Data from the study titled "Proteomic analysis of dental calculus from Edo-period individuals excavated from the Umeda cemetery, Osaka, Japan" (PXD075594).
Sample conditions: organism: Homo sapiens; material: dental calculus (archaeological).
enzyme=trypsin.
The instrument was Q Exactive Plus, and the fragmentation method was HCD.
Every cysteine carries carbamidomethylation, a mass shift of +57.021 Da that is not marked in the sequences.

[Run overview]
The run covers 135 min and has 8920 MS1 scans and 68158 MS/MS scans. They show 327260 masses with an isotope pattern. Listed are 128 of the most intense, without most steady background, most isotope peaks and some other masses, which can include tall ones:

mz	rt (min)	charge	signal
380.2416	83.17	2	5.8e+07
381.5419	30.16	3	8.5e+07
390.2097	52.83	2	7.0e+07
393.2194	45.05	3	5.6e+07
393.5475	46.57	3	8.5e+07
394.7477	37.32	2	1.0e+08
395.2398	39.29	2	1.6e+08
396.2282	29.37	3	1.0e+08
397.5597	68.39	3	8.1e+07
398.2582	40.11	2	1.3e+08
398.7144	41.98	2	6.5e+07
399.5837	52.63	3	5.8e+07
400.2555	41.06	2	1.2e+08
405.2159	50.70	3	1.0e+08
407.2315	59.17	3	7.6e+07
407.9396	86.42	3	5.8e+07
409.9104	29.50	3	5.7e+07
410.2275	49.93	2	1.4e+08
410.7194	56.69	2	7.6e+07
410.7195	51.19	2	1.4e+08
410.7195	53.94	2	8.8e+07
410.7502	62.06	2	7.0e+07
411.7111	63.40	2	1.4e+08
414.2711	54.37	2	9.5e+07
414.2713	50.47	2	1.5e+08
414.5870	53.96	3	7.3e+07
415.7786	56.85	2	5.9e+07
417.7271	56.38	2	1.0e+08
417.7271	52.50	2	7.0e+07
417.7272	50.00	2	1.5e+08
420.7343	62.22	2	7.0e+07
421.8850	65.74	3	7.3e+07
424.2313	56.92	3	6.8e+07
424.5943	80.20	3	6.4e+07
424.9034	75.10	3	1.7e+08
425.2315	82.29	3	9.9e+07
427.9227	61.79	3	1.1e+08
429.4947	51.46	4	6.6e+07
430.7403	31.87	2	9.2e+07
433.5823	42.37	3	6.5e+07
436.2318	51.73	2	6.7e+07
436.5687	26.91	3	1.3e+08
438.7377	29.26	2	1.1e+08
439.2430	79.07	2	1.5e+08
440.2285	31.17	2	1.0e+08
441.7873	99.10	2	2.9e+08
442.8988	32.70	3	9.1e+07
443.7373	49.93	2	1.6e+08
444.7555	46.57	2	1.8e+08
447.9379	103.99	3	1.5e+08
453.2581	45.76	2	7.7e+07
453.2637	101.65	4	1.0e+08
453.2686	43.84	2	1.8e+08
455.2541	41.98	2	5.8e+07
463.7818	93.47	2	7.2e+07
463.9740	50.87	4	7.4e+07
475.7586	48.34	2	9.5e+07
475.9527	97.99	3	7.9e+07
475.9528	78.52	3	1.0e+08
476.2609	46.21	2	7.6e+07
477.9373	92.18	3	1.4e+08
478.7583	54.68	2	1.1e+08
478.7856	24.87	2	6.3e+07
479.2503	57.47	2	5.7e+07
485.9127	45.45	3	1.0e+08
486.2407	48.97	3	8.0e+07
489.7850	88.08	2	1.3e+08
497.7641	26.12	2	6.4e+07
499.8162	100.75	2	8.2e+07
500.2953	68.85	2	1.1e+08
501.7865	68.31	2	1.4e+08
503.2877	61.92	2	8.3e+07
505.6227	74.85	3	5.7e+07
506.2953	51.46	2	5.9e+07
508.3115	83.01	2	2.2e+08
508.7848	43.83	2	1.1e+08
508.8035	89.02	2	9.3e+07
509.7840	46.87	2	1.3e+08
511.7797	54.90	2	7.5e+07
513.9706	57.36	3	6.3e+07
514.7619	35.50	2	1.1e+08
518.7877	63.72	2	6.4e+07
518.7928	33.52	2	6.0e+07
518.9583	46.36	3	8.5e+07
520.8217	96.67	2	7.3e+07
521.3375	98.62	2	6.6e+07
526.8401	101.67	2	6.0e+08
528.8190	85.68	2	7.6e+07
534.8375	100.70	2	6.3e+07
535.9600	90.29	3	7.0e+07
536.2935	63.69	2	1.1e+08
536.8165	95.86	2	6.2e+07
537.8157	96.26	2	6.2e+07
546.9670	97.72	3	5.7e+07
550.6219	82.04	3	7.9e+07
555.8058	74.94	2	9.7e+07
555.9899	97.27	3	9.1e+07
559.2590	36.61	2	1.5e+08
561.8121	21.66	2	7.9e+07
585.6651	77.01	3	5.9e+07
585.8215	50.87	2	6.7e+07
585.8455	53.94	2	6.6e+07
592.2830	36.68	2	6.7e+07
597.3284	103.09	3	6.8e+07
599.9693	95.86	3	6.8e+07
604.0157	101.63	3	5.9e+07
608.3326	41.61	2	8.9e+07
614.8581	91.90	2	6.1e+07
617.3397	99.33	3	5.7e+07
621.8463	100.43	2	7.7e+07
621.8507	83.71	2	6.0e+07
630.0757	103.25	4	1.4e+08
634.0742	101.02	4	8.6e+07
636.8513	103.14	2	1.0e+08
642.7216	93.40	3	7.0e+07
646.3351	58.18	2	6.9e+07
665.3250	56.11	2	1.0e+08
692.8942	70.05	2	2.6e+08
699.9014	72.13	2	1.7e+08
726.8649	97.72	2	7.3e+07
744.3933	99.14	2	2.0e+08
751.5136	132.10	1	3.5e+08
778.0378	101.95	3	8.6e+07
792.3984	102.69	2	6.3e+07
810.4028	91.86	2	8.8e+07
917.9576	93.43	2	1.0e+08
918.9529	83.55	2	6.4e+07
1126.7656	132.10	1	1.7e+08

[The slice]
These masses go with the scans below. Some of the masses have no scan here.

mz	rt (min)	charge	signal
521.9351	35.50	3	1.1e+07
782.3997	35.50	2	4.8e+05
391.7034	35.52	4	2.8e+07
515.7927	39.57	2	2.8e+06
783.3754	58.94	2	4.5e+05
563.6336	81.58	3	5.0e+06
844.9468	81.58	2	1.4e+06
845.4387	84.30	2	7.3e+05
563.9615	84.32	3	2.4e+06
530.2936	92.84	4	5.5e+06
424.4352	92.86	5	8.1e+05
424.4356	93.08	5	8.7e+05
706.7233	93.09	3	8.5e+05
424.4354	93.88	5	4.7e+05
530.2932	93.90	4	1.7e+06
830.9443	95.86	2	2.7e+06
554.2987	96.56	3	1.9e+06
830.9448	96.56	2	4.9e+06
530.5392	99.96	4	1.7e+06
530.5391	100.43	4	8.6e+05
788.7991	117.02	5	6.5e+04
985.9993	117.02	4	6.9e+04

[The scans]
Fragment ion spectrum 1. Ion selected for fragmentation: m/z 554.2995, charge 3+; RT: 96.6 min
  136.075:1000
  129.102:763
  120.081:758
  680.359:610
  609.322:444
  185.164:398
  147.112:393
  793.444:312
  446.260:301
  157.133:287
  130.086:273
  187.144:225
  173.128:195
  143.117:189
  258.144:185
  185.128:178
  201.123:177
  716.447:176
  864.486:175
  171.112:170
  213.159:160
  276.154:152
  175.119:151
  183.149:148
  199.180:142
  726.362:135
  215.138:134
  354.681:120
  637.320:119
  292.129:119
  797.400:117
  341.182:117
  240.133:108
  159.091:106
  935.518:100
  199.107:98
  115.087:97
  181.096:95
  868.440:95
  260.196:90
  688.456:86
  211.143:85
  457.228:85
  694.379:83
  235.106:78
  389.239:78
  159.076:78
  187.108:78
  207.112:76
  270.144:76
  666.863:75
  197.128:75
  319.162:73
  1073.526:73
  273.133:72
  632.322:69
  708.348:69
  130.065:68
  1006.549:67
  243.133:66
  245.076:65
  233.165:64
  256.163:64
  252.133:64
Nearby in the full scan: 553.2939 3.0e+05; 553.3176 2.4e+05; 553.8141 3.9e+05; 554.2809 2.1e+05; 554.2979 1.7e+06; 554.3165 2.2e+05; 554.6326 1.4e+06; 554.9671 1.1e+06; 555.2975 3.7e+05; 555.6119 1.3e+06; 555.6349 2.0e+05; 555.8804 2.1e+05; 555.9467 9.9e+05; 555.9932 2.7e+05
Best candidate: IVN[+0.9840]EPTAAALAYGLEK
Chance of being right: 98%
Other contenders: none
Identified fragments: 129.10 (y1-H2O); 130.09 (y1-NH3); 136.08 (Y immonium); 143.12 (internal GL-CO); 147.11 (y1); 157.13 (internal AL-CO); 171.11 (internal GL); 181.10 (internal PT-H2O); 185.13 (internal AL); 185.16 (a2); 199.11 (internal PT); 207.11 (internal AY-CO); 213.16 (b2); 215.14 (internal LE-CO); 235.11 (internal AY); 243.13 (internal LE); 245.08 (internal N[+0.9840]E); 252.13 (internal PTA-H2O); 256.16 (internal AAL); 258.14 (y2-H2O); 270.14 (internal PTA); 276.15 (y2); 292.13 (internal AYG); 341.18 (internal PTAA); 389.24 (y3); 446.26 (y4); 457.23 (b4); 609.32 (y5); 637.32 (b6-H2O); 680.36 (y6); 708.35 (b7-H2O); 726.36 (b7); 793.44 (y7); 797.40 (b8); 864.49 (y8); 868.44 (b9); 935.52 (y9); 1006.55 (y10)

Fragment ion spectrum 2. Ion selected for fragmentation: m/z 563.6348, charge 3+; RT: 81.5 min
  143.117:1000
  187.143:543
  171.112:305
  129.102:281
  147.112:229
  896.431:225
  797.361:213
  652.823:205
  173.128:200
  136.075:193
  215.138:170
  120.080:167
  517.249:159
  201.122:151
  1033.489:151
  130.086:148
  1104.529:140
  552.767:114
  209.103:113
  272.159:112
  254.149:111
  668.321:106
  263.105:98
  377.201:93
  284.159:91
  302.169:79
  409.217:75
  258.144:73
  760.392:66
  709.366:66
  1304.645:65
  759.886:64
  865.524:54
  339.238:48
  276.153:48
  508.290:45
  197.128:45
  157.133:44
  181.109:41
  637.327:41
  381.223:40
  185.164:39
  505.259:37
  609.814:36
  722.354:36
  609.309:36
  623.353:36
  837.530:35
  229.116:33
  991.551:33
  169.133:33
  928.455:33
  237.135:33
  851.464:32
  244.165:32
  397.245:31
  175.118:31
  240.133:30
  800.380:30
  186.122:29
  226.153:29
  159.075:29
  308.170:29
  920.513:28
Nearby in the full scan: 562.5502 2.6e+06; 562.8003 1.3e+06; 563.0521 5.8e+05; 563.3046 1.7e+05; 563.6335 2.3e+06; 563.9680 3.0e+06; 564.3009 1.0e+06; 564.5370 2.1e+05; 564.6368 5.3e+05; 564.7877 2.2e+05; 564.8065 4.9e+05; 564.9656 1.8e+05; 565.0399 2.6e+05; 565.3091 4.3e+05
Best candidate: GITISIAHVEYQTEK
Chance of being right: 99%
Other contenders: none
Identified fragments: 129.10 (y1-H2O); 130.09 (y1-NH3); 136.08 (Y immonium); 143.12 (a2); 147.11 (y1); 171.11 (b2); 173.13 (internal IS-CO); 181.11 (internal AH-CO); 187.14 (internal IT-CO); 197.13 (internal IT-H2O); 201.12 (internal IS); 209.10 (internal AH); 215.14 (internal IT); 229.12 (internal VE); 237.14 (internal HV); 244.17 (a3); 254.15 (b3-H2O); 258.14 (y2-H2O); 272.16 (b3); 276.15 (y2); 284.16 (internal TIS-H2O); 302.17 (internal TIS); 308.17 (internal AHV); 377.20 (y3); 409.22 (internal SIAH); 505.26 (y4); 517.25 (y8 2+); 552.77 (y9 2+); 609.31 (y10 2+); 609.81 (y10 2+ iso1); 652.82 (y11 2+); 668.32 (y5); 709.37 (y12 2+); 759.89 (y13 2+); 760.39 (y13 2+ iso1); 797.36 (y6); 896.43 (y7); 1033.49 (y8); 1104.53 (y9); 1304.65 (y11)

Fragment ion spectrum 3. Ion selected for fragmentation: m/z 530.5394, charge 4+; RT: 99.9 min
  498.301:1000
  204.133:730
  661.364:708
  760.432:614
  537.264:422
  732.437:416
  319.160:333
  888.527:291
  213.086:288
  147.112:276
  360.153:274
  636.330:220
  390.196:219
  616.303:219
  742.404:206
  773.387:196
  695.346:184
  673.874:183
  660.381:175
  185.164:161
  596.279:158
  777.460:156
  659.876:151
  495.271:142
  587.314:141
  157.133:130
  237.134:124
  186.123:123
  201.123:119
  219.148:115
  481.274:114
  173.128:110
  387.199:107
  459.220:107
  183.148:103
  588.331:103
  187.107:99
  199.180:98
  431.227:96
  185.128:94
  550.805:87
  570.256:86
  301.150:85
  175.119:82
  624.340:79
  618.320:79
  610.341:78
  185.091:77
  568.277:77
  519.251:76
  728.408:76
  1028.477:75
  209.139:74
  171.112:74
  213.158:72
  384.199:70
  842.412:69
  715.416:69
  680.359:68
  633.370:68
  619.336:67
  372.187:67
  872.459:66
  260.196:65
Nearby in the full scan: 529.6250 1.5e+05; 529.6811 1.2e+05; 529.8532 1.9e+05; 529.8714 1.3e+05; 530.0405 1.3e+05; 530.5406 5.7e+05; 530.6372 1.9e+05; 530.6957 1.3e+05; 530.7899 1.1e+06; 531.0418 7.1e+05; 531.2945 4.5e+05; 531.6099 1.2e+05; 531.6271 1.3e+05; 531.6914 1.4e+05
Best candidate: RILN[+0.9840]YVKPDFVHVFADGK
Chance of being right: 95%
Other contenders: none
Identified fragments: 147.11 (y1); 185.09 (internal PD-CO); 186.12 (y2-H2O); 187.11 (y2-NH3); 204.13 (y2); 209.14 (internal VH-CO); 213.09 (internal PD); 237.13 (internal VH); 301.15 (y3-H2O); 319.16 (y3); 360.15 (internal PDF); 372.19 (y4-H2O); 384.20 (internal FVH); 387.20 (y7 2+); 390.20 (y4); 459.22 (internal PDFV); 481.27 (b4-NH3); 495.27 (b12 3+); 498.30 (b4); 519.25 (y5-H2O); 537.26 (y5); 550.81 (b9 2+); 596.28 (internal PDFVH); 616.30 (y11 2+); 618.32 (y6-H2O); 624.34 (b10 2+); 633.37 (a5); 636.33 (y6); 661.36 (b5); 673.87 (b11 2+); 680.36 (y12 2+); 695.35 (internal PDFVHV); 732.44 (a6); 742.40 (b12 2+); 760.43 (b6); 773.39 (y7); 872.46 (y8); 888.53 (b7)

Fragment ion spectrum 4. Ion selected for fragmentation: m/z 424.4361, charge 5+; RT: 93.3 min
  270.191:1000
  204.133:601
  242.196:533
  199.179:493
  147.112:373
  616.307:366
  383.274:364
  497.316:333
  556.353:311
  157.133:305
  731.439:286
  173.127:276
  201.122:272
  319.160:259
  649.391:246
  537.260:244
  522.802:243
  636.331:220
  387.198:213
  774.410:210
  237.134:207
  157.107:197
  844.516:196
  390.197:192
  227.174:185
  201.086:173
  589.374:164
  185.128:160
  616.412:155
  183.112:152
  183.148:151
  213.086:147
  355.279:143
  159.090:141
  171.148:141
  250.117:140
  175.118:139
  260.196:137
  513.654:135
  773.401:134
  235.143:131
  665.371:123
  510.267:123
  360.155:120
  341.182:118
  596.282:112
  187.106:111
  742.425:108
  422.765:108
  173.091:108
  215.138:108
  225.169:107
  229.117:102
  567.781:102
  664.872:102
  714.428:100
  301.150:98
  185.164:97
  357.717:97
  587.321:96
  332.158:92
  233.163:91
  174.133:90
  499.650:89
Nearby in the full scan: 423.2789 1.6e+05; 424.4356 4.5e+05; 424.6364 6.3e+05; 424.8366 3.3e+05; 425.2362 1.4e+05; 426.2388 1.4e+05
Compared with scan 3, this peptide measures about 0.98 Da lighter. The peaks in common include that scan's y1, y2, y3, y4, y5, y6, y7 2+ and y11 2+. Moved by the same mass: that scan's b4 to 497.32.
Best candidate: RILNYVKPDFVHVFADGK
Chance of being right: 99%
Other contenders: none
Identified fragments: 147.11 (y1); 187.11 (y2-NH3); 199.18 (internal IL-CO); 204.13 (y2); 213.09 (internal PD); 227.17 (internal IL); 237.13 (internal VH); 242.20 (a2); 270.19 (b2); 301.15 (y3-H2O); 319.16 (y3); 341.18 (internal KPD); 355.28 (a3); 360.16 (internal PDF); 383.27 (b3); 387.20 (y7 2+); 390.20 (y4); 497.32 (b4); 510.27 (y9 2+); 537.26 (y5); 567.78 (y10 2+); 596.28 (internal PDFVH); 616.31 (y11 2+); 636.33 (y6); 664.87 (b11-NH3 2+); 665.37 (b11-NH3 2+ iso1); 742.43 (b6-NH3)

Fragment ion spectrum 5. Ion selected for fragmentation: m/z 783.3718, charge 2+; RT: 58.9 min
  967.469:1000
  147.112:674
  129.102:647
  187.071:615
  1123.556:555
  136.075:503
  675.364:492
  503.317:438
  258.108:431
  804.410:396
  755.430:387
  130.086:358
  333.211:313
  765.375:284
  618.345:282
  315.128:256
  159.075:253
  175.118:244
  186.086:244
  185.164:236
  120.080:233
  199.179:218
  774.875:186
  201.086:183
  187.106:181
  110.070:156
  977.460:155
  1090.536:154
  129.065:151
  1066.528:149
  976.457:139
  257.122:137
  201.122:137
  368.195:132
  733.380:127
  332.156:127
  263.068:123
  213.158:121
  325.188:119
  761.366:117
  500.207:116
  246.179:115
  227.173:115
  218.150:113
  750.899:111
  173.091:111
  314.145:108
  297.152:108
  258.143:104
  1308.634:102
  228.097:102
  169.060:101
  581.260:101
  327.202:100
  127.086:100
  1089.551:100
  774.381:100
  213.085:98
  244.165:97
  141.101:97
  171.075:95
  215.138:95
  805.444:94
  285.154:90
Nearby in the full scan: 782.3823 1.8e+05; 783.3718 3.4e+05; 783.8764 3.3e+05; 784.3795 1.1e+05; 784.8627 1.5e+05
Best candidate: DAAGQGVYEGN[+0.9840]GISVK
Chance of being right: 99%
Other contenders: none
Identified fragments: 129.07 (internal AG); 129.10 (y1-H2O); 130.09 (y1-NH3); 136.08 (Y immonium); 147.11 (y1); 159.08 (a2); 169.06 (b2-H2O); 186.09 (internal GQ); 187.07 (b2); 187.11 (internal SV); 201.12 (internal IS); 246.18 (y2); 257.12 (internal AGQ); 258.11 (b3); 258.14 (internal GIS); 285.15 (internal QGV); 314.15 (internal AGQG); 315.13 (b4); 333.21 (y3); 500.21 (b6); 503.32 (y5); 581.26 (b7-H2O); 618.35 (y6); 675.36 (y7); 804.41 (y8); 967.47 (y9); 1066.53 (y10); 1123.56 (y11); 1308.63 (y13)

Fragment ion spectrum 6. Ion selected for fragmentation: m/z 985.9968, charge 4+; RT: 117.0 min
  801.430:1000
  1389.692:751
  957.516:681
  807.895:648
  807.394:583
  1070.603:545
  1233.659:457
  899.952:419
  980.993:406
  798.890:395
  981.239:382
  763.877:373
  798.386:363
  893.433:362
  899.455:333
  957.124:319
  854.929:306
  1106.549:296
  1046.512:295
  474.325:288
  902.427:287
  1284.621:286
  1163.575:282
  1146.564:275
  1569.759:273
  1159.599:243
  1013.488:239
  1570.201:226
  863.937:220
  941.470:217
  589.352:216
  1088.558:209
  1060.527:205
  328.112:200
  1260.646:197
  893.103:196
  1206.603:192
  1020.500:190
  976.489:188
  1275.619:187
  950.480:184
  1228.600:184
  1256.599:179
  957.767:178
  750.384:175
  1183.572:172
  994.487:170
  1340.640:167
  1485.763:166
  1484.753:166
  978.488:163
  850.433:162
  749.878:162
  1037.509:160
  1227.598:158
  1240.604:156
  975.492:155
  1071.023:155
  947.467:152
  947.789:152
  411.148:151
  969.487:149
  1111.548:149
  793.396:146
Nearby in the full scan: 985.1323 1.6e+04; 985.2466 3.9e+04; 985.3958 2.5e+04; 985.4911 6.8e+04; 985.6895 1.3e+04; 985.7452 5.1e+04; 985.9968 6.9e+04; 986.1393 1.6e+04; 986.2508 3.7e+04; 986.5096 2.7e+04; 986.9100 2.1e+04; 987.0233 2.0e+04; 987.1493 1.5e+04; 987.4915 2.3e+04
Best candidate: GYQDLLRELATEHSIATGYTAYGGHYLGVPDDTLIK as its M+3 isotope
Chance of being right: 99%
Other contenders: none
Identified fragments: 328.11 (internal PDD); 474.33 (y4); 589.35 (y5); 763.88 (b13 2+); 798.39 (b14-H2O 2+); 798.89 (b14-NH3 2+); 801.43 (y7); 807.39 (b14 2+); 807.90 (b14 2+ iso1); 850.43 (y24 3+); 854.93 (b15-H2O 2+); 863.94 (b15 2+); 893.43 (y25 3+); 899.46 (b16 2+); 899.95 (b16 2+ iso1); 902.43 (b25 3+); 941.47 (b17-NH3 2+); 957.52 (y9); 969.49 (b18-H2O 2+); 975.49 (b8); 976.49 (b8 iso1); 978.49 (b18 2+); 980.99 (precursor-NH3 4+); 981.24 (precursor-NH3 4+ iso1); 994.49 (b27 3+); 1013.49 (b28 3+); 1020.50 (y19 2+); 1046.51 (b29 3+); 1070.60 (y10); 1071.02 (y20 2+); 1088.56 (b9); 1106.55 (y21 2+); 1159.60 (b10); 1206.60 (y23 2+); 1227.60 (b22 2+); 1233.66 (y11); 1260.65 (b11); 1275.62 (b24-H2O 2+); 1284.62 (b24 2+); 1389.69 (b12); 1484.75 (y14); 1485.76 (y14 iso1)

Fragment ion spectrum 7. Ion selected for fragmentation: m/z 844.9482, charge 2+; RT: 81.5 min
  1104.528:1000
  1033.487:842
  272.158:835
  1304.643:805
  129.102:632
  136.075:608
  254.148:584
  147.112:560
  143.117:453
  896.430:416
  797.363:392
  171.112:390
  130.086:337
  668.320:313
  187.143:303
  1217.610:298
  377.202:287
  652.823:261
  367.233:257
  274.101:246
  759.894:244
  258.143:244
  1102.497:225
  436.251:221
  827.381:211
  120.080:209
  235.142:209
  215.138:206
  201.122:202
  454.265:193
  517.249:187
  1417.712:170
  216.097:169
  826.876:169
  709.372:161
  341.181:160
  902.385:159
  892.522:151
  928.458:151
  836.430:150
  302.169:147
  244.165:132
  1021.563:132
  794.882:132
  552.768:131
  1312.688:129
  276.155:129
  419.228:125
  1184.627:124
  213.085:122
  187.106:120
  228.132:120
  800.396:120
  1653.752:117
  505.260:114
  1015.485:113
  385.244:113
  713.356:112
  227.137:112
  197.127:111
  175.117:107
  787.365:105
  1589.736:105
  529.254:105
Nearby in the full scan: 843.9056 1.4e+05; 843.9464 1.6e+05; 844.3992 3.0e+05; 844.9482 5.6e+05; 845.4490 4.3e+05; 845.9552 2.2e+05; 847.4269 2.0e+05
Same neutral mass as scan 2, in a different charge state and at about the same time. Recurring here: that scan's y8, y8 2+, y9, y9 2+, y11, y11 2+, y12 2+ and y13 2+.
Best candidate: GITISIAHVEYQTEK
Chance of being right: 99%
Other contenders: none
Identified fragments: 129.10 (y1-H2O); 130.09 (y1-NH3); 136.08 (Y immonium); 143.12 (a2); 147.11 (y1); 171.11 (b2); 187.14 (internal IT-CO); 197.13 (internal IT-H2O); 201.12 (internal IS); 215.14 (internal IT); 244.17 (a3); 254.15 (b3-H2O); 258.14 (y2-H2O); 272.16 (b3); 276.16 (y2); 302.17 (internal TIS); 367.23 (b4-H2O); 377.20 (y3); 385.24 (b4); 454.27 (b5-H2O); 505.26 (y4); 517.25 (y8 2+); 552.77 (y9 2+); 652.82 (y11 2+); 668.32 (y5); 709.37 (y12 2+); 759.89 (y13 2+); 797.36 (y6); 836.43 (precursor-NH3 2+); 892.52 (b9); 896.43 (y7); 1015.49 (y8-H2O); 1021.56 (b10); 1033.49 (y8); 1104.53 (y9); 1184.63 (b11); 1217.61 (y10); 1304.64 (y11); 1312.69 (b12)

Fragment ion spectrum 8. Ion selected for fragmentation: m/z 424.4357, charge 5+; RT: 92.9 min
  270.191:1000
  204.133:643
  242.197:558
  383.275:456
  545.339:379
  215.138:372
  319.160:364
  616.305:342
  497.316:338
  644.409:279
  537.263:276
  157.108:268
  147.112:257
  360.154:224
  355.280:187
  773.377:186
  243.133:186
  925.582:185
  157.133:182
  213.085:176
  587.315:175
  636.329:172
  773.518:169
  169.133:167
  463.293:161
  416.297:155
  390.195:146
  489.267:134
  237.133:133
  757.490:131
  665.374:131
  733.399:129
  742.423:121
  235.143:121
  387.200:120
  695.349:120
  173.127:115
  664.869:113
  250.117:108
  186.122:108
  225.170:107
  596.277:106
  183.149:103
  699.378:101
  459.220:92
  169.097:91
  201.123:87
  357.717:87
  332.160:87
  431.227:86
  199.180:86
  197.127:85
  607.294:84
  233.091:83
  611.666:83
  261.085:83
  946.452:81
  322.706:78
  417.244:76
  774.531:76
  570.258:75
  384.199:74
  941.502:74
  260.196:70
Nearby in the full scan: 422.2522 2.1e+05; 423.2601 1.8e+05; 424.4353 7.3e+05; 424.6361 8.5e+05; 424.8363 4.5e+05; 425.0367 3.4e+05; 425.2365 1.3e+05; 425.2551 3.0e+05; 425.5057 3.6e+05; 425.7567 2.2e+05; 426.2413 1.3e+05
The same precursor as scan 4 and at about the same time. Shared peaks include scan 4's y1, y2, y3, y4, y5, y6, y7 2+ and y11 2+.
Best candidate: RILNYVKPDFVHVFADGK
Chance of being right: 99%
Other contenders: none
Identified fragments: 147.11 (y1); 186.12 (y2-H2O); 204.13 (y2); 213.09 (internal PD); 237.13 (internal VH); 242.20 (a2); 270.19 (b2); 319.16 (y3); 355.28 (a3); 360.15 (internal PDF); 383.28 (b3); 384.20 (internal FVH); 387.20 (y7 2+); 390.20 (y4); 459.22 (internal PDFV); 497.32 (b4); 537.26 (y5); 596.28 (internal PDFVH); 607.29 (y11-H2O 2+); 616.31 (y11 2+); 636.33 (y6); 664.87 (b11-NH3 2+); 665.37 (b11-NH3 2+ iso1); 695.35 (internal PDFVHV); 733.40 (b12-NH3 2+); 742.42 (b6-NH3)

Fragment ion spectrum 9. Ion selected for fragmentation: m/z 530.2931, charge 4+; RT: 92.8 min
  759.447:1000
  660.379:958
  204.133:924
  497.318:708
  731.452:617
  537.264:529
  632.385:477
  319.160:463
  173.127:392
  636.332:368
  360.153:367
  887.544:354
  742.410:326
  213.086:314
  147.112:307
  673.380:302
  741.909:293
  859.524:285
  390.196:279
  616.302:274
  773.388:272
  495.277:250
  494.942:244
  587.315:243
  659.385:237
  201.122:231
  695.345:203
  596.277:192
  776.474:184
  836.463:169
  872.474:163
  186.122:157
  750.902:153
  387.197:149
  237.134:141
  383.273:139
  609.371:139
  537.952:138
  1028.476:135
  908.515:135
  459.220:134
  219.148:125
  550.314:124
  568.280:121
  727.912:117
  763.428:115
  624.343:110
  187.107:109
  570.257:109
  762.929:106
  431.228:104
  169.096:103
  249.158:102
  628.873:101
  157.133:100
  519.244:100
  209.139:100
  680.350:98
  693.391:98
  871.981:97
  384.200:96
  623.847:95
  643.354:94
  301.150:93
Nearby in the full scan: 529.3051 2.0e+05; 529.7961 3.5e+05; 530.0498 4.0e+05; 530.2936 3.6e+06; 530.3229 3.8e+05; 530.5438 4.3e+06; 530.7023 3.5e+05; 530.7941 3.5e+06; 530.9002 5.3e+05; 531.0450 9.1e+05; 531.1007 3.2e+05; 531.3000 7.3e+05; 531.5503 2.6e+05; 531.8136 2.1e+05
Same neutral mass as scan 4, at another charge and at about the same time. Shared peaks include scan 4's y1, y2, y3, y4, y5, y6, y7 2+ and y11 2+.
Best candidate: RILNYVKPDFVHVFADGK
Chance of being right: 99%
Other contenders: none
Identified fragments: 147.11 (y1); 186.12 (y2-H2O); 187.11 (y2-NH3); 204.13 (y2); 209.14 (internal VH-CO); 213.09 (internal PD); 237.13 (internal VH); 249.16 (b4 2+); 301.15 (y3-H2O); 319.16 (y3); 360.15 (internal PDF); 383.27 (b3); 384.20 (internal FVH); 387.20 (y7 2+); 390.20 (y4); 459.22 (internal PDFV); 494.94 (b12 3+); 495.28 (b12 3+ iso1); 497.32 (b4); 537.26 (y5); 550.31 (b9 2+); 596.28 (internal PDFVH); 616.30 (y11 2+); 623.85 (b10 2+); 624.34 (b10 2+ iso1); 632.39 (a5); 636.33 (y6); 643.35 (b5-NH3); 660.38 (b5); 673.38 (b11 2+); 680.35 (y12 2+); 695.35 (internal PDFVHV); 731.45 (a6); 741.91 (b12 2+); 742.41 (b12 2+ iso1); 759.45 (b6); 773.39 (y7); 887.54 (b7)

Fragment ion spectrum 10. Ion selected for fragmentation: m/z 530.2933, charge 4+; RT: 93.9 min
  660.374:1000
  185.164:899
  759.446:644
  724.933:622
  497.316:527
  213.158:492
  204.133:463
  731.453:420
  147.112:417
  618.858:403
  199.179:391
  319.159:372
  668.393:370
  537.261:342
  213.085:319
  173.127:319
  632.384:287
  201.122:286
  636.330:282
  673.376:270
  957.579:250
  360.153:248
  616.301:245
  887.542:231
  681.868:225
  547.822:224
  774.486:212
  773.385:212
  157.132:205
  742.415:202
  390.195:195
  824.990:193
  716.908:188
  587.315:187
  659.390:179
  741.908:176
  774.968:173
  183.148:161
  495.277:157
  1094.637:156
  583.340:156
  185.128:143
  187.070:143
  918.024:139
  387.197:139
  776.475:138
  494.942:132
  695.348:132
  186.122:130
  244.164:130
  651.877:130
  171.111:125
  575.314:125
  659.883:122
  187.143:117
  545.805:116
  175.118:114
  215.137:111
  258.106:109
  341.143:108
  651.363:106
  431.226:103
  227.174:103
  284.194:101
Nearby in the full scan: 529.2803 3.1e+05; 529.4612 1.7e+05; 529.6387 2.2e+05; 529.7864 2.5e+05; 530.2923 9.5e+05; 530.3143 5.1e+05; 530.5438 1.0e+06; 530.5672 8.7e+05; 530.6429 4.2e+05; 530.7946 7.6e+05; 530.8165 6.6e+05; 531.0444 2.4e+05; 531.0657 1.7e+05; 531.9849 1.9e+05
The same neutral mass as scan 4, in a different charge state. The peaks in common include scan 4's y1, y2, y3, y4, y5, y6, y7 2+ and y11 2+.
Best candidate: RILNYVKPDFVHVFADGK
Chance of being right: 99%
Other contenders: none
Identified fragments: 147.11 (y1); 186.12 (y2-H2O); 204.13 (y2); 319.16 (y3); 360.15 (internal PDF); 387.20 (y7 2+); 390.20 (y4); 494.94 (b12 3+); 495.28 (b12 3+ iso1); 497.32 (b4); 537.26 (y5); 616.30 (y11 2+); 632.38 (a5); 636.33 (y6); 660.37 (b5); 673.38 (b11 2+); 695.35 (internal PDFVHV); 731.45 (a6); 741.91 (b12 2+); 742.42 (b6-NH3); 759.45 (b6); 773.39 (y7); 887.54 (b7)

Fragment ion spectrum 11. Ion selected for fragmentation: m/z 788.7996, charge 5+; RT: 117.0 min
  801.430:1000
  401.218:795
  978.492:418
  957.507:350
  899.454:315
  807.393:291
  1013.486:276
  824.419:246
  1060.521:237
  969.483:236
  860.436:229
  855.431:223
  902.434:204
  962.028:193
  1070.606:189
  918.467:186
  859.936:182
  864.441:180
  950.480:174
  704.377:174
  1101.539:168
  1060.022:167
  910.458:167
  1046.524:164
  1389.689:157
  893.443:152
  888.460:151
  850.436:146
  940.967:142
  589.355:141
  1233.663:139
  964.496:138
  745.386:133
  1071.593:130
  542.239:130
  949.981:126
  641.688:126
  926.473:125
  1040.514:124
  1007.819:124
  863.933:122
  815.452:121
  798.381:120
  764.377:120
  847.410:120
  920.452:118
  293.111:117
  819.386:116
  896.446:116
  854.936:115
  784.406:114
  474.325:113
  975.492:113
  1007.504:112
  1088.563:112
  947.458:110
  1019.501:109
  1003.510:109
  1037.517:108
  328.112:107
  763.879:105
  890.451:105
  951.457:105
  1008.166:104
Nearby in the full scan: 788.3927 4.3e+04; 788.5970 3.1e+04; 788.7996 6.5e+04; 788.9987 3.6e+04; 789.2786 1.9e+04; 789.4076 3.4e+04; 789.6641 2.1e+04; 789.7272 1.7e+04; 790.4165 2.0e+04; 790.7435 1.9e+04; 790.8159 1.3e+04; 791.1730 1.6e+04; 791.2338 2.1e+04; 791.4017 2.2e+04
Best candidate: GYQDLLRELATEHSIATGYTAYGGHYLGVPDDTLIK as its M+2 isotope
Chance of being right: 99%
Other contenders: none
Identified fragments: 328.11 (internal PDD); 401.22 (y7 2+); 474.33 (y4); 542.24 (internal PDDTL); 589.36 (y5); 704.38 (y6); 763.88 (b13 2+); 764.38 (b21 3+); 784.41 (y7-NH3); 798.38 (b14-H2O 2+); 801.43 (y7); 807.39 (b14 2+); 824.42 (y15 2+); 854.94 (b15-H2O 2+); 855.43 (b15-NH3 2+); 859.94 (y16 2+); 860.44 (y16 2+ iso1); 863.93 (b15 2+); 864.44 (b15 2+ iso1); 890.45 (b16-H2O 2+); 893.44 (y25 3+); 899.45 (b16 2+); 902.43 (b25 3+); 910.46 (y17 2+); 940.97 (b17-H2O 2+); 949.98 (b17 2+); 950.48 (b17 2+ iso1); 957.51 (y9); 969.48 (b18-H2O 2+); 975.49 (b8); 978.49 (b18 2+); 1013.49 (b28 3+); 1060.02 (b19 2+); 1060.52 (b19 2+ iso1); 1070.61 (y10); 1088.56 (b9); 1101.54 (b20-H2O 2+); 1233.66 (y11); 1389.69 (b12)

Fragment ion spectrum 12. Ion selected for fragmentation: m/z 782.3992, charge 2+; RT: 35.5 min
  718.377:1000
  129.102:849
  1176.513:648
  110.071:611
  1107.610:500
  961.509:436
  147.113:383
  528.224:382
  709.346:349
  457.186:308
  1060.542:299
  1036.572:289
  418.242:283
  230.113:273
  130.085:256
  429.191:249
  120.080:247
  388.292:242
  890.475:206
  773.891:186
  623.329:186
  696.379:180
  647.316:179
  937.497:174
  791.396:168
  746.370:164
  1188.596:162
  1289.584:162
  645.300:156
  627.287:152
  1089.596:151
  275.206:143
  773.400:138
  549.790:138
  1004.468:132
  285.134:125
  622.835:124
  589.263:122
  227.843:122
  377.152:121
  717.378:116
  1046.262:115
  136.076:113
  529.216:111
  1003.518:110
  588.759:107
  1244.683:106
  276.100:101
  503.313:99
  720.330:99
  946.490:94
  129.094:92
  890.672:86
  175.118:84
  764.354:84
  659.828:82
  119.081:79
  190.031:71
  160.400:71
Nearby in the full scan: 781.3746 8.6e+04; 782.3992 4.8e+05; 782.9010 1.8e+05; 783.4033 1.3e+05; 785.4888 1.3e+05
Best candidate: GN[+0.9840]FHAVYRDDLKK
Chance of being right: 98%
Other contenders: none
Identified fragments: 110.07 (H immonium); 120.08 (F immonium); 129.10 (y1-H2O); 130.09 (y1-NH3); 136.08 (Y immonium); 147.11 (y1); 275.21 (y2); 285.13 (internal FH); 388.29 (y3); 429.19 (a4); 457.19 (b4); 503.31 (y4); 528.22 (b5); 588.76 (b10 2+); 589.26 (b10 2+ iso1); 622.84 (y10 2+); 627.29 (b6); 645.30 (b11 2+); 696.38 (y11 2+); 709.35 (b12 2+); 773.40 (precursor-H2O 2+); 773.89 (precursor-NH3 2+); 937.50 (y7); 1036.57 (y8); 1089.60 (y9-H2O); 1107.61 (y9); 1176.51 (b10); 1244.68 (y10); 1289.58 (b11)

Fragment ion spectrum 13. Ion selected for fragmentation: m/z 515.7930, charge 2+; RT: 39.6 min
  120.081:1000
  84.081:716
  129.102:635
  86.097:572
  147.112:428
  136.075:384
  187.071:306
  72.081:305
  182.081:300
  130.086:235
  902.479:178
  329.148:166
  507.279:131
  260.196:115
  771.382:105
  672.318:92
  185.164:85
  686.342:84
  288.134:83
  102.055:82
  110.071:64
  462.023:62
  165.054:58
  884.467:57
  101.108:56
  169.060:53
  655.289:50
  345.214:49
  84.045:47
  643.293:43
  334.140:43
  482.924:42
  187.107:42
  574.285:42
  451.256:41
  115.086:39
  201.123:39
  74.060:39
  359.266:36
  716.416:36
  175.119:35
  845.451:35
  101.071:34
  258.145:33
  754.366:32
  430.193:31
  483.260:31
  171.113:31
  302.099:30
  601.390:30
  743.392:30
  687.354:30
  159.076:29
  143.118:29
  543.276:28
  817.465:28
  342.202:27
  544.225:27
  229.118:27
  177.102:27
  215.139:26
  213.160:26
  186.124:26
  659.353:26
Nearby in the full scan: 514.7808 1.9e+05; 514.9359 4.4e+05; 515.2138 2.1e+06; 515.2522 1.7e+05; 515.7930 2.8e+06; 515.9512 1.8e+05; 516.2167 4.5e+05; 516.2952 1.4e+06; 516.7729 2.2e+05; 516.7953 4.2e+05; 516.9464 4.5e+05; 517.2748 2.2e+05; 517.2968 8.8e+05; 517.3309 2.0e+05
Best candidate: KGEDIEVLK
Chance of being right: 99%
Other contenders: none
Identified fragments: 72.08 (V immonium); 84.05 (E-H2O immonium); 84.08 (K-NH3 immonium); 86.10 (L/I immonium); 101.11 (a1); 102.06 (E immonium); 129.10 (y1-H2O); 130.09 (y1-NH3); 147.11 (y1); 186.12 (b2); 260.20 (y2); 302.10 (internal GED); 342.20 (internal IEV); 359.27 (y3); 430.19 (b4); 507.28 (precursor-NH3 2+); 543.28 (b5); 601.39 (y5); 655.29 (b6-NH3); 672.32 (b6); 716.42 (y6); 743.39 (a7); 754.37 (b7-NH3); 771.38 (b7); 845.45 (y7); 884.47 (b8); 902.48 (y8)

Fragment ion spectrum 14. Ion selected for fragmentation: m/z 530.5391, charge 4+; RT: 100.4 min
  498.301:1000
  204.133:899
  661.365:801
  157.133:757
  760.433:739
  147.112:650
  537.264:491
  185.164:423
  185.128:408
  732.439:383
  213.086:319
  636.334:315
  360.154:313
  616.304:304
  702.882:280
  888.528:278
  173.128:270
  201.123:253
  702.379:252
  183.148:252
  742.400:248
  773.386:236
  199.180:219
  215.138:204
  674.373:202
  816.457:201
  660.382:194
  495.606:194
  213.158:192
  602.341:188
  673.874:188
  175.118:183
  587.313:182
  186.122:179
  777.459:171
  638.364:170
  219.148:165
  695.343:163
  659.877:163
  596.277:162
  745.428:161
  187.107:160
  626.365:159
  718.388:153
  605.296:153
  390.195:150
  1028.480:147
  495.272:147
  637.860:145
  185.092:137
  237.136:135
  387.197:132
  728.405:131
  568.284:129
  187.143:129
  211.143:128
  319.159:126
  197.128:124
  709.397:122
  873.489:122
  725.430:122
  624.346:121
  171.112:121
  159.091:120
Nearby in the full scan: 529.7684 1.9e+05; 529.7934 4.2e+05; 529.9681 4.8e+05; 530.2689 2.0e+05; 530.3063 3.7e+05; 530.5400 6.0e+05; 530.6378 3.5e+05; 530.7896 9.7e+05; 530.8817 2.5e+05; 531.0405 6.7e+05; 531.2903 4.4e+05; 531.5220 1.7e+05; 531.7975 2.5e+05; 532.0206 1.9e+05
The same precursor as scan 3 and at about the same time. The peaks in common include scan 3's y2, y3, y4, y5, y6, y7, y7 2+ and y11 2+.
Best candidate: RILN[+0.9840]YVKPDFVHVFADGK
Chance of being right: 95%
Other contenders: none
Identified fragments: 147.11 (y1); 185.09 (internal PD-CO); 186.12 (y2-H2O); 187.11 (y2-NH3); 204.13 (y2); 213.09 (internal PD); 237.14 (internal VH); 319.16 (y3); 360.15 (internal PDF); 387.20 (y7 2+); 390.20 (y4); 495.27 (b12 3+); 495.61 (b12 3+ iso1); 498.30 (b4); 537.26 (y5); 596.28 (internal PDFVH); 616.30 (y11 2+); 624.35 (b10 2+); 636.33 (y6); 661.37 (b5); 673.87 (b11 2+); 674.37 (b11 2+ iso1); 732.44 (a6); 742.40 (b12 2+); 760.43 (b6); 773.39 (y7); 888.53 (b7)

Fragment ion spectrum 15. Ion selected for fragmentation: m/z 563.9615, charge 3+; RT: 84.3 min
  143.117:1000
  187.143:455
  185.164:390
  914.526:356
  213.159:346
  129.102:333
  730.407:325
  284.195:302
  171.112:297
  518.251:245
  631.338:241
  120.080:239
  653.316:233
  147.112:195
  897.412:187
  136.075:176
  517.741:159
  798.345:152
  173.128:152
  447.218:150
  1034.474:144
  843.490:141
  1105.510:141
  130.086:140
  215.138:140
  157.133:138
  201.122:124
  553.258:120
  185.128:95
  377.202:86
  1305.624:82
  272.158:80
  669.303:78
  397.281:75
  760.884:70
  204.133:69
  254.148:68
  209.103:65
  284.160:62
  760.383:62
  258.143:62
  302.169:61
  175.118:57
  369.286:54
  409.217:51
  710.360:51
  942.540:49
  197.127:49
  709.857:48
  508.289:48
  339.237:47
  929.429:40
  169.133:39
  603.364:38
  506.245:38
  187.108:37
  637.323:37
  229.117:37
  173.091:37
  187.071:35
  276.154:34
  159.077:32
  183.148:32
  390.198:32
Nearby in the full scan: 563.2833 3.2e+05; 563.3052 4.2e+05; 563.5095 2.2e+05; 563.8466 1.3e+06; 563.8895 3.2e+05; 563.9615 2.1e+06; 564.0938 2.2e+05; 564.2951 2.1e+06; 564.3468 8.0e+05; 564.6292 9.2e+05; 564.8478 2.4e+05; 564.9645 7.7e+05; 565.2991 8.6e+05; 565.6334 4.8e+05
Relative to scan 2, this peptide measures about 0.98 Da heavier. The peaks in common include that scan's b2, b3, y1, y2 and y3. Shifted by that mass: that scan's y4 to 506.25, y5 to 669.30, y6 to 798.35, y7 to 897.41, y8 to 1034.47.
Best candidate: GITISIAHVEYQ[+0.9840]TEK
Chance of being right: 99%
Other contenders: none
Identified fragments: 129.10 (y1-H2O); 130.09 (y1-NH3); 136.08 (Y immonium); 143.12 (a2); 147.11 (y1); 171.11 (b2); 254.15 (b3-H2O); 258.14 (y2-H2O); 272.16 (b3); 276.15 (y2); 284.16 (internal TIS-H2O); 302.17 (internal TIS); 377.20 (y3); 409.22 (internal SIAH); 506.25 (y4); 517.74 (y8 2+); 553.26 (y9 2+); 653.32 (y11 2+); 669.30 (y5); 709.86 (y12 2+); 710.36 (y12 2+ iso1); 760.38 (y13 2+); 760.88 (y13 2+ iso1); 798.35 (y6); 897.41 (y7); 1034.47 (y8); 1105.51 (y9); 1305.62 (y11)

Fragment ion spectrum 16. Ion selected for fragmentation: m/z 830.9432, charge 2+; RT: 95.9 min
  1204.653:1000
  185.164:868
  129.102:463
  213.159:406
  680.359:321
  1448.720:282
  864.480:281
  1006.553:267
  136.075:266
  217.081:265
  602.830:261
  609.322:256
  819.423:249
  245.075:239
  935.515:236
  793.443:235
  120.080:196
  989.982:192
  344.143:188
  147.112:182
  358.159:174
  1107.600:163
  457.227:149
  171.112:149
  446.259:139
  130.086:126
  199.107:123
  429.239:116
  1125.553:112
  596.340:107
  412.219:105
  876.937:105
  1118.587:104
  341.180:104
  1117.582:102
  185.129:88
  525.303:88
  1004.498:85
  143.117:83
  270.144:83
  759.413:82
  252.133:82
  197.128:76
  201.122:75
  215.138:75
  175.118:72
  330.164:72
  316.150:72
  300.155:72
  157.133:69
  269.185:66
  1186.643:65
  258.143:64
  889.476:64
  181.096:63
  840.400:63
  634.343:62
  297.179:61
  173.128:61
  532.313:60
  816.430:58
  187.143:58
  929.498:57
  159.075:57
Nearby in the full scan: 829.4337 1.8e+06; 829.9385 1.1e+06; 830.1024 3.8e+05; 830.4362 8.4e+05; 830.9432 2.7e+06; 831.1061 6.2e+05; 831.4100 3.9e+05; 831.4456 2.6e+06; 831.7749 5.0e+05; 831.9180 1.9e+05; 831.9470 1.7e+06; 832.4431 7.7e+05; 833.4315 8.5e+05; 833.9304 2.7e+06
Same neutral mass as scan 1, at another charge. Shared peaks include that scan's y1, y4, y5, y6, y7, y8, y9 and y10.
Best candidate: IVN[+0.9840]EPTAAALAYGLEK
Chance of being right: 98%
Other contenders: none
Identified fragments: 129.10 (y1-H2O); 130.09 (y1-NH3); 136.08 (Y immonium); 143.12 (internal GL-CO); 147.11 (y1); 157.13 (internal AL-CO); 171.11 (internal GL); 181.10 (internal PT-H2O); 185.13 (internal AL); 185.16 (a2); 199.11 (internal PT); 213.16 (b2); 217.08 (internal N[+0.9840]E-CO); 245.08 (internal N[+0.9840]E); 252.13 (internal PTA-H2O); 258.14 (y2-H2O); 270.14 (internal PTA); 300.16 (internal GLE); 341.18 (internal PTAA); 344.14 (internal VN[+0.9840]E); 412.22 (internal PTAAA); 446.26 (y4); 457.23 (b4); 525.30 (internal PTAAAL); 602.83 (y12 2+); 609.32 (y5); 680.36 (y6); 793.44 (y7); 864.48 (y8); 935.52 (y9); 1006.55 (y10); 1107.60 (y11); 1186.64 (y12-H2O); 1204.65 (y12); 1448.72 (y14)

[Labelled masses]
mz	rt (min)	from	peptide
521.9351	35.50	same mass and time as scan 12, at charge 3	GN[+0.9840]FHAVYRDDLKK
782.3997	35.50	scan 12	GN[+0.9840]FHAVYRDDLKK
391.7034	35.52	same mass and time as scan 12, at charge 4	GN[+0.9840]FHAVYRDDLKK
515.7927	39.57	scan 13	KGEDIEVLK
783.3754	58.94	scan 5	DAAGQGVYEGN[+0.9840]GISVK
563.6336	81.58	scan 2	GITISIAHVEYQTEK
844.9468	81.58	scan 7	GITISIAHVEYQTEK
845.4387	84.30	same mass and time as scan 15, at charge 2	GITISIAHVEYQ[+0.9840]TEK
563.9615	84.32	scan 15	GITISIAHVEYQ[+0.9840]TEK
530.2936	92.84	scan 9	RILNYVKPDFVHVFADGK
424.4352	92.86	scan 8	RILNYVKPDFVHVFADGK
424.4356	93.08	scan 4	RILNYVKPDFVHVFADGK
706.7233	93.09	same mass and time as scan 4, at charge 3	RILNYVKPDFVHVFADGK
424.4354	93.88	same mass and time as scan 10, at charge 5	RILNYVKPDFVHVFADGK
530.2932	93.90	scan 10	RILNYVKPDFVHVFADGK
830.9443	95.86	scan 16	IVN[+0.9840]EPTAAALAYGLEK
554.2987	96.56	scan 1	IVN[+0.9840]EPTAAALAYGLEK
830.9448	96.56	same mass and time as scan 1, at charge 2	IVN[+0.9840]EPTAAALAYGLEK
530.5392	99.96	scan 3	RILN[+0.9840]YVKPDFVHVFADGK
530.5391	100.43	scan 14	RILN[+0.9840]YVKPDFVHVFADGK
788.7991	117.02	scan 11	GYQDLLRELATEHSIATGYTAYGGHYLGVPDDTLIK as its M+2 isotope
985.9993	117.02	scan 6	GYQDLLRELATEHSIATGYTAYGGHYLGVPDDTLIK as its M+3 isotope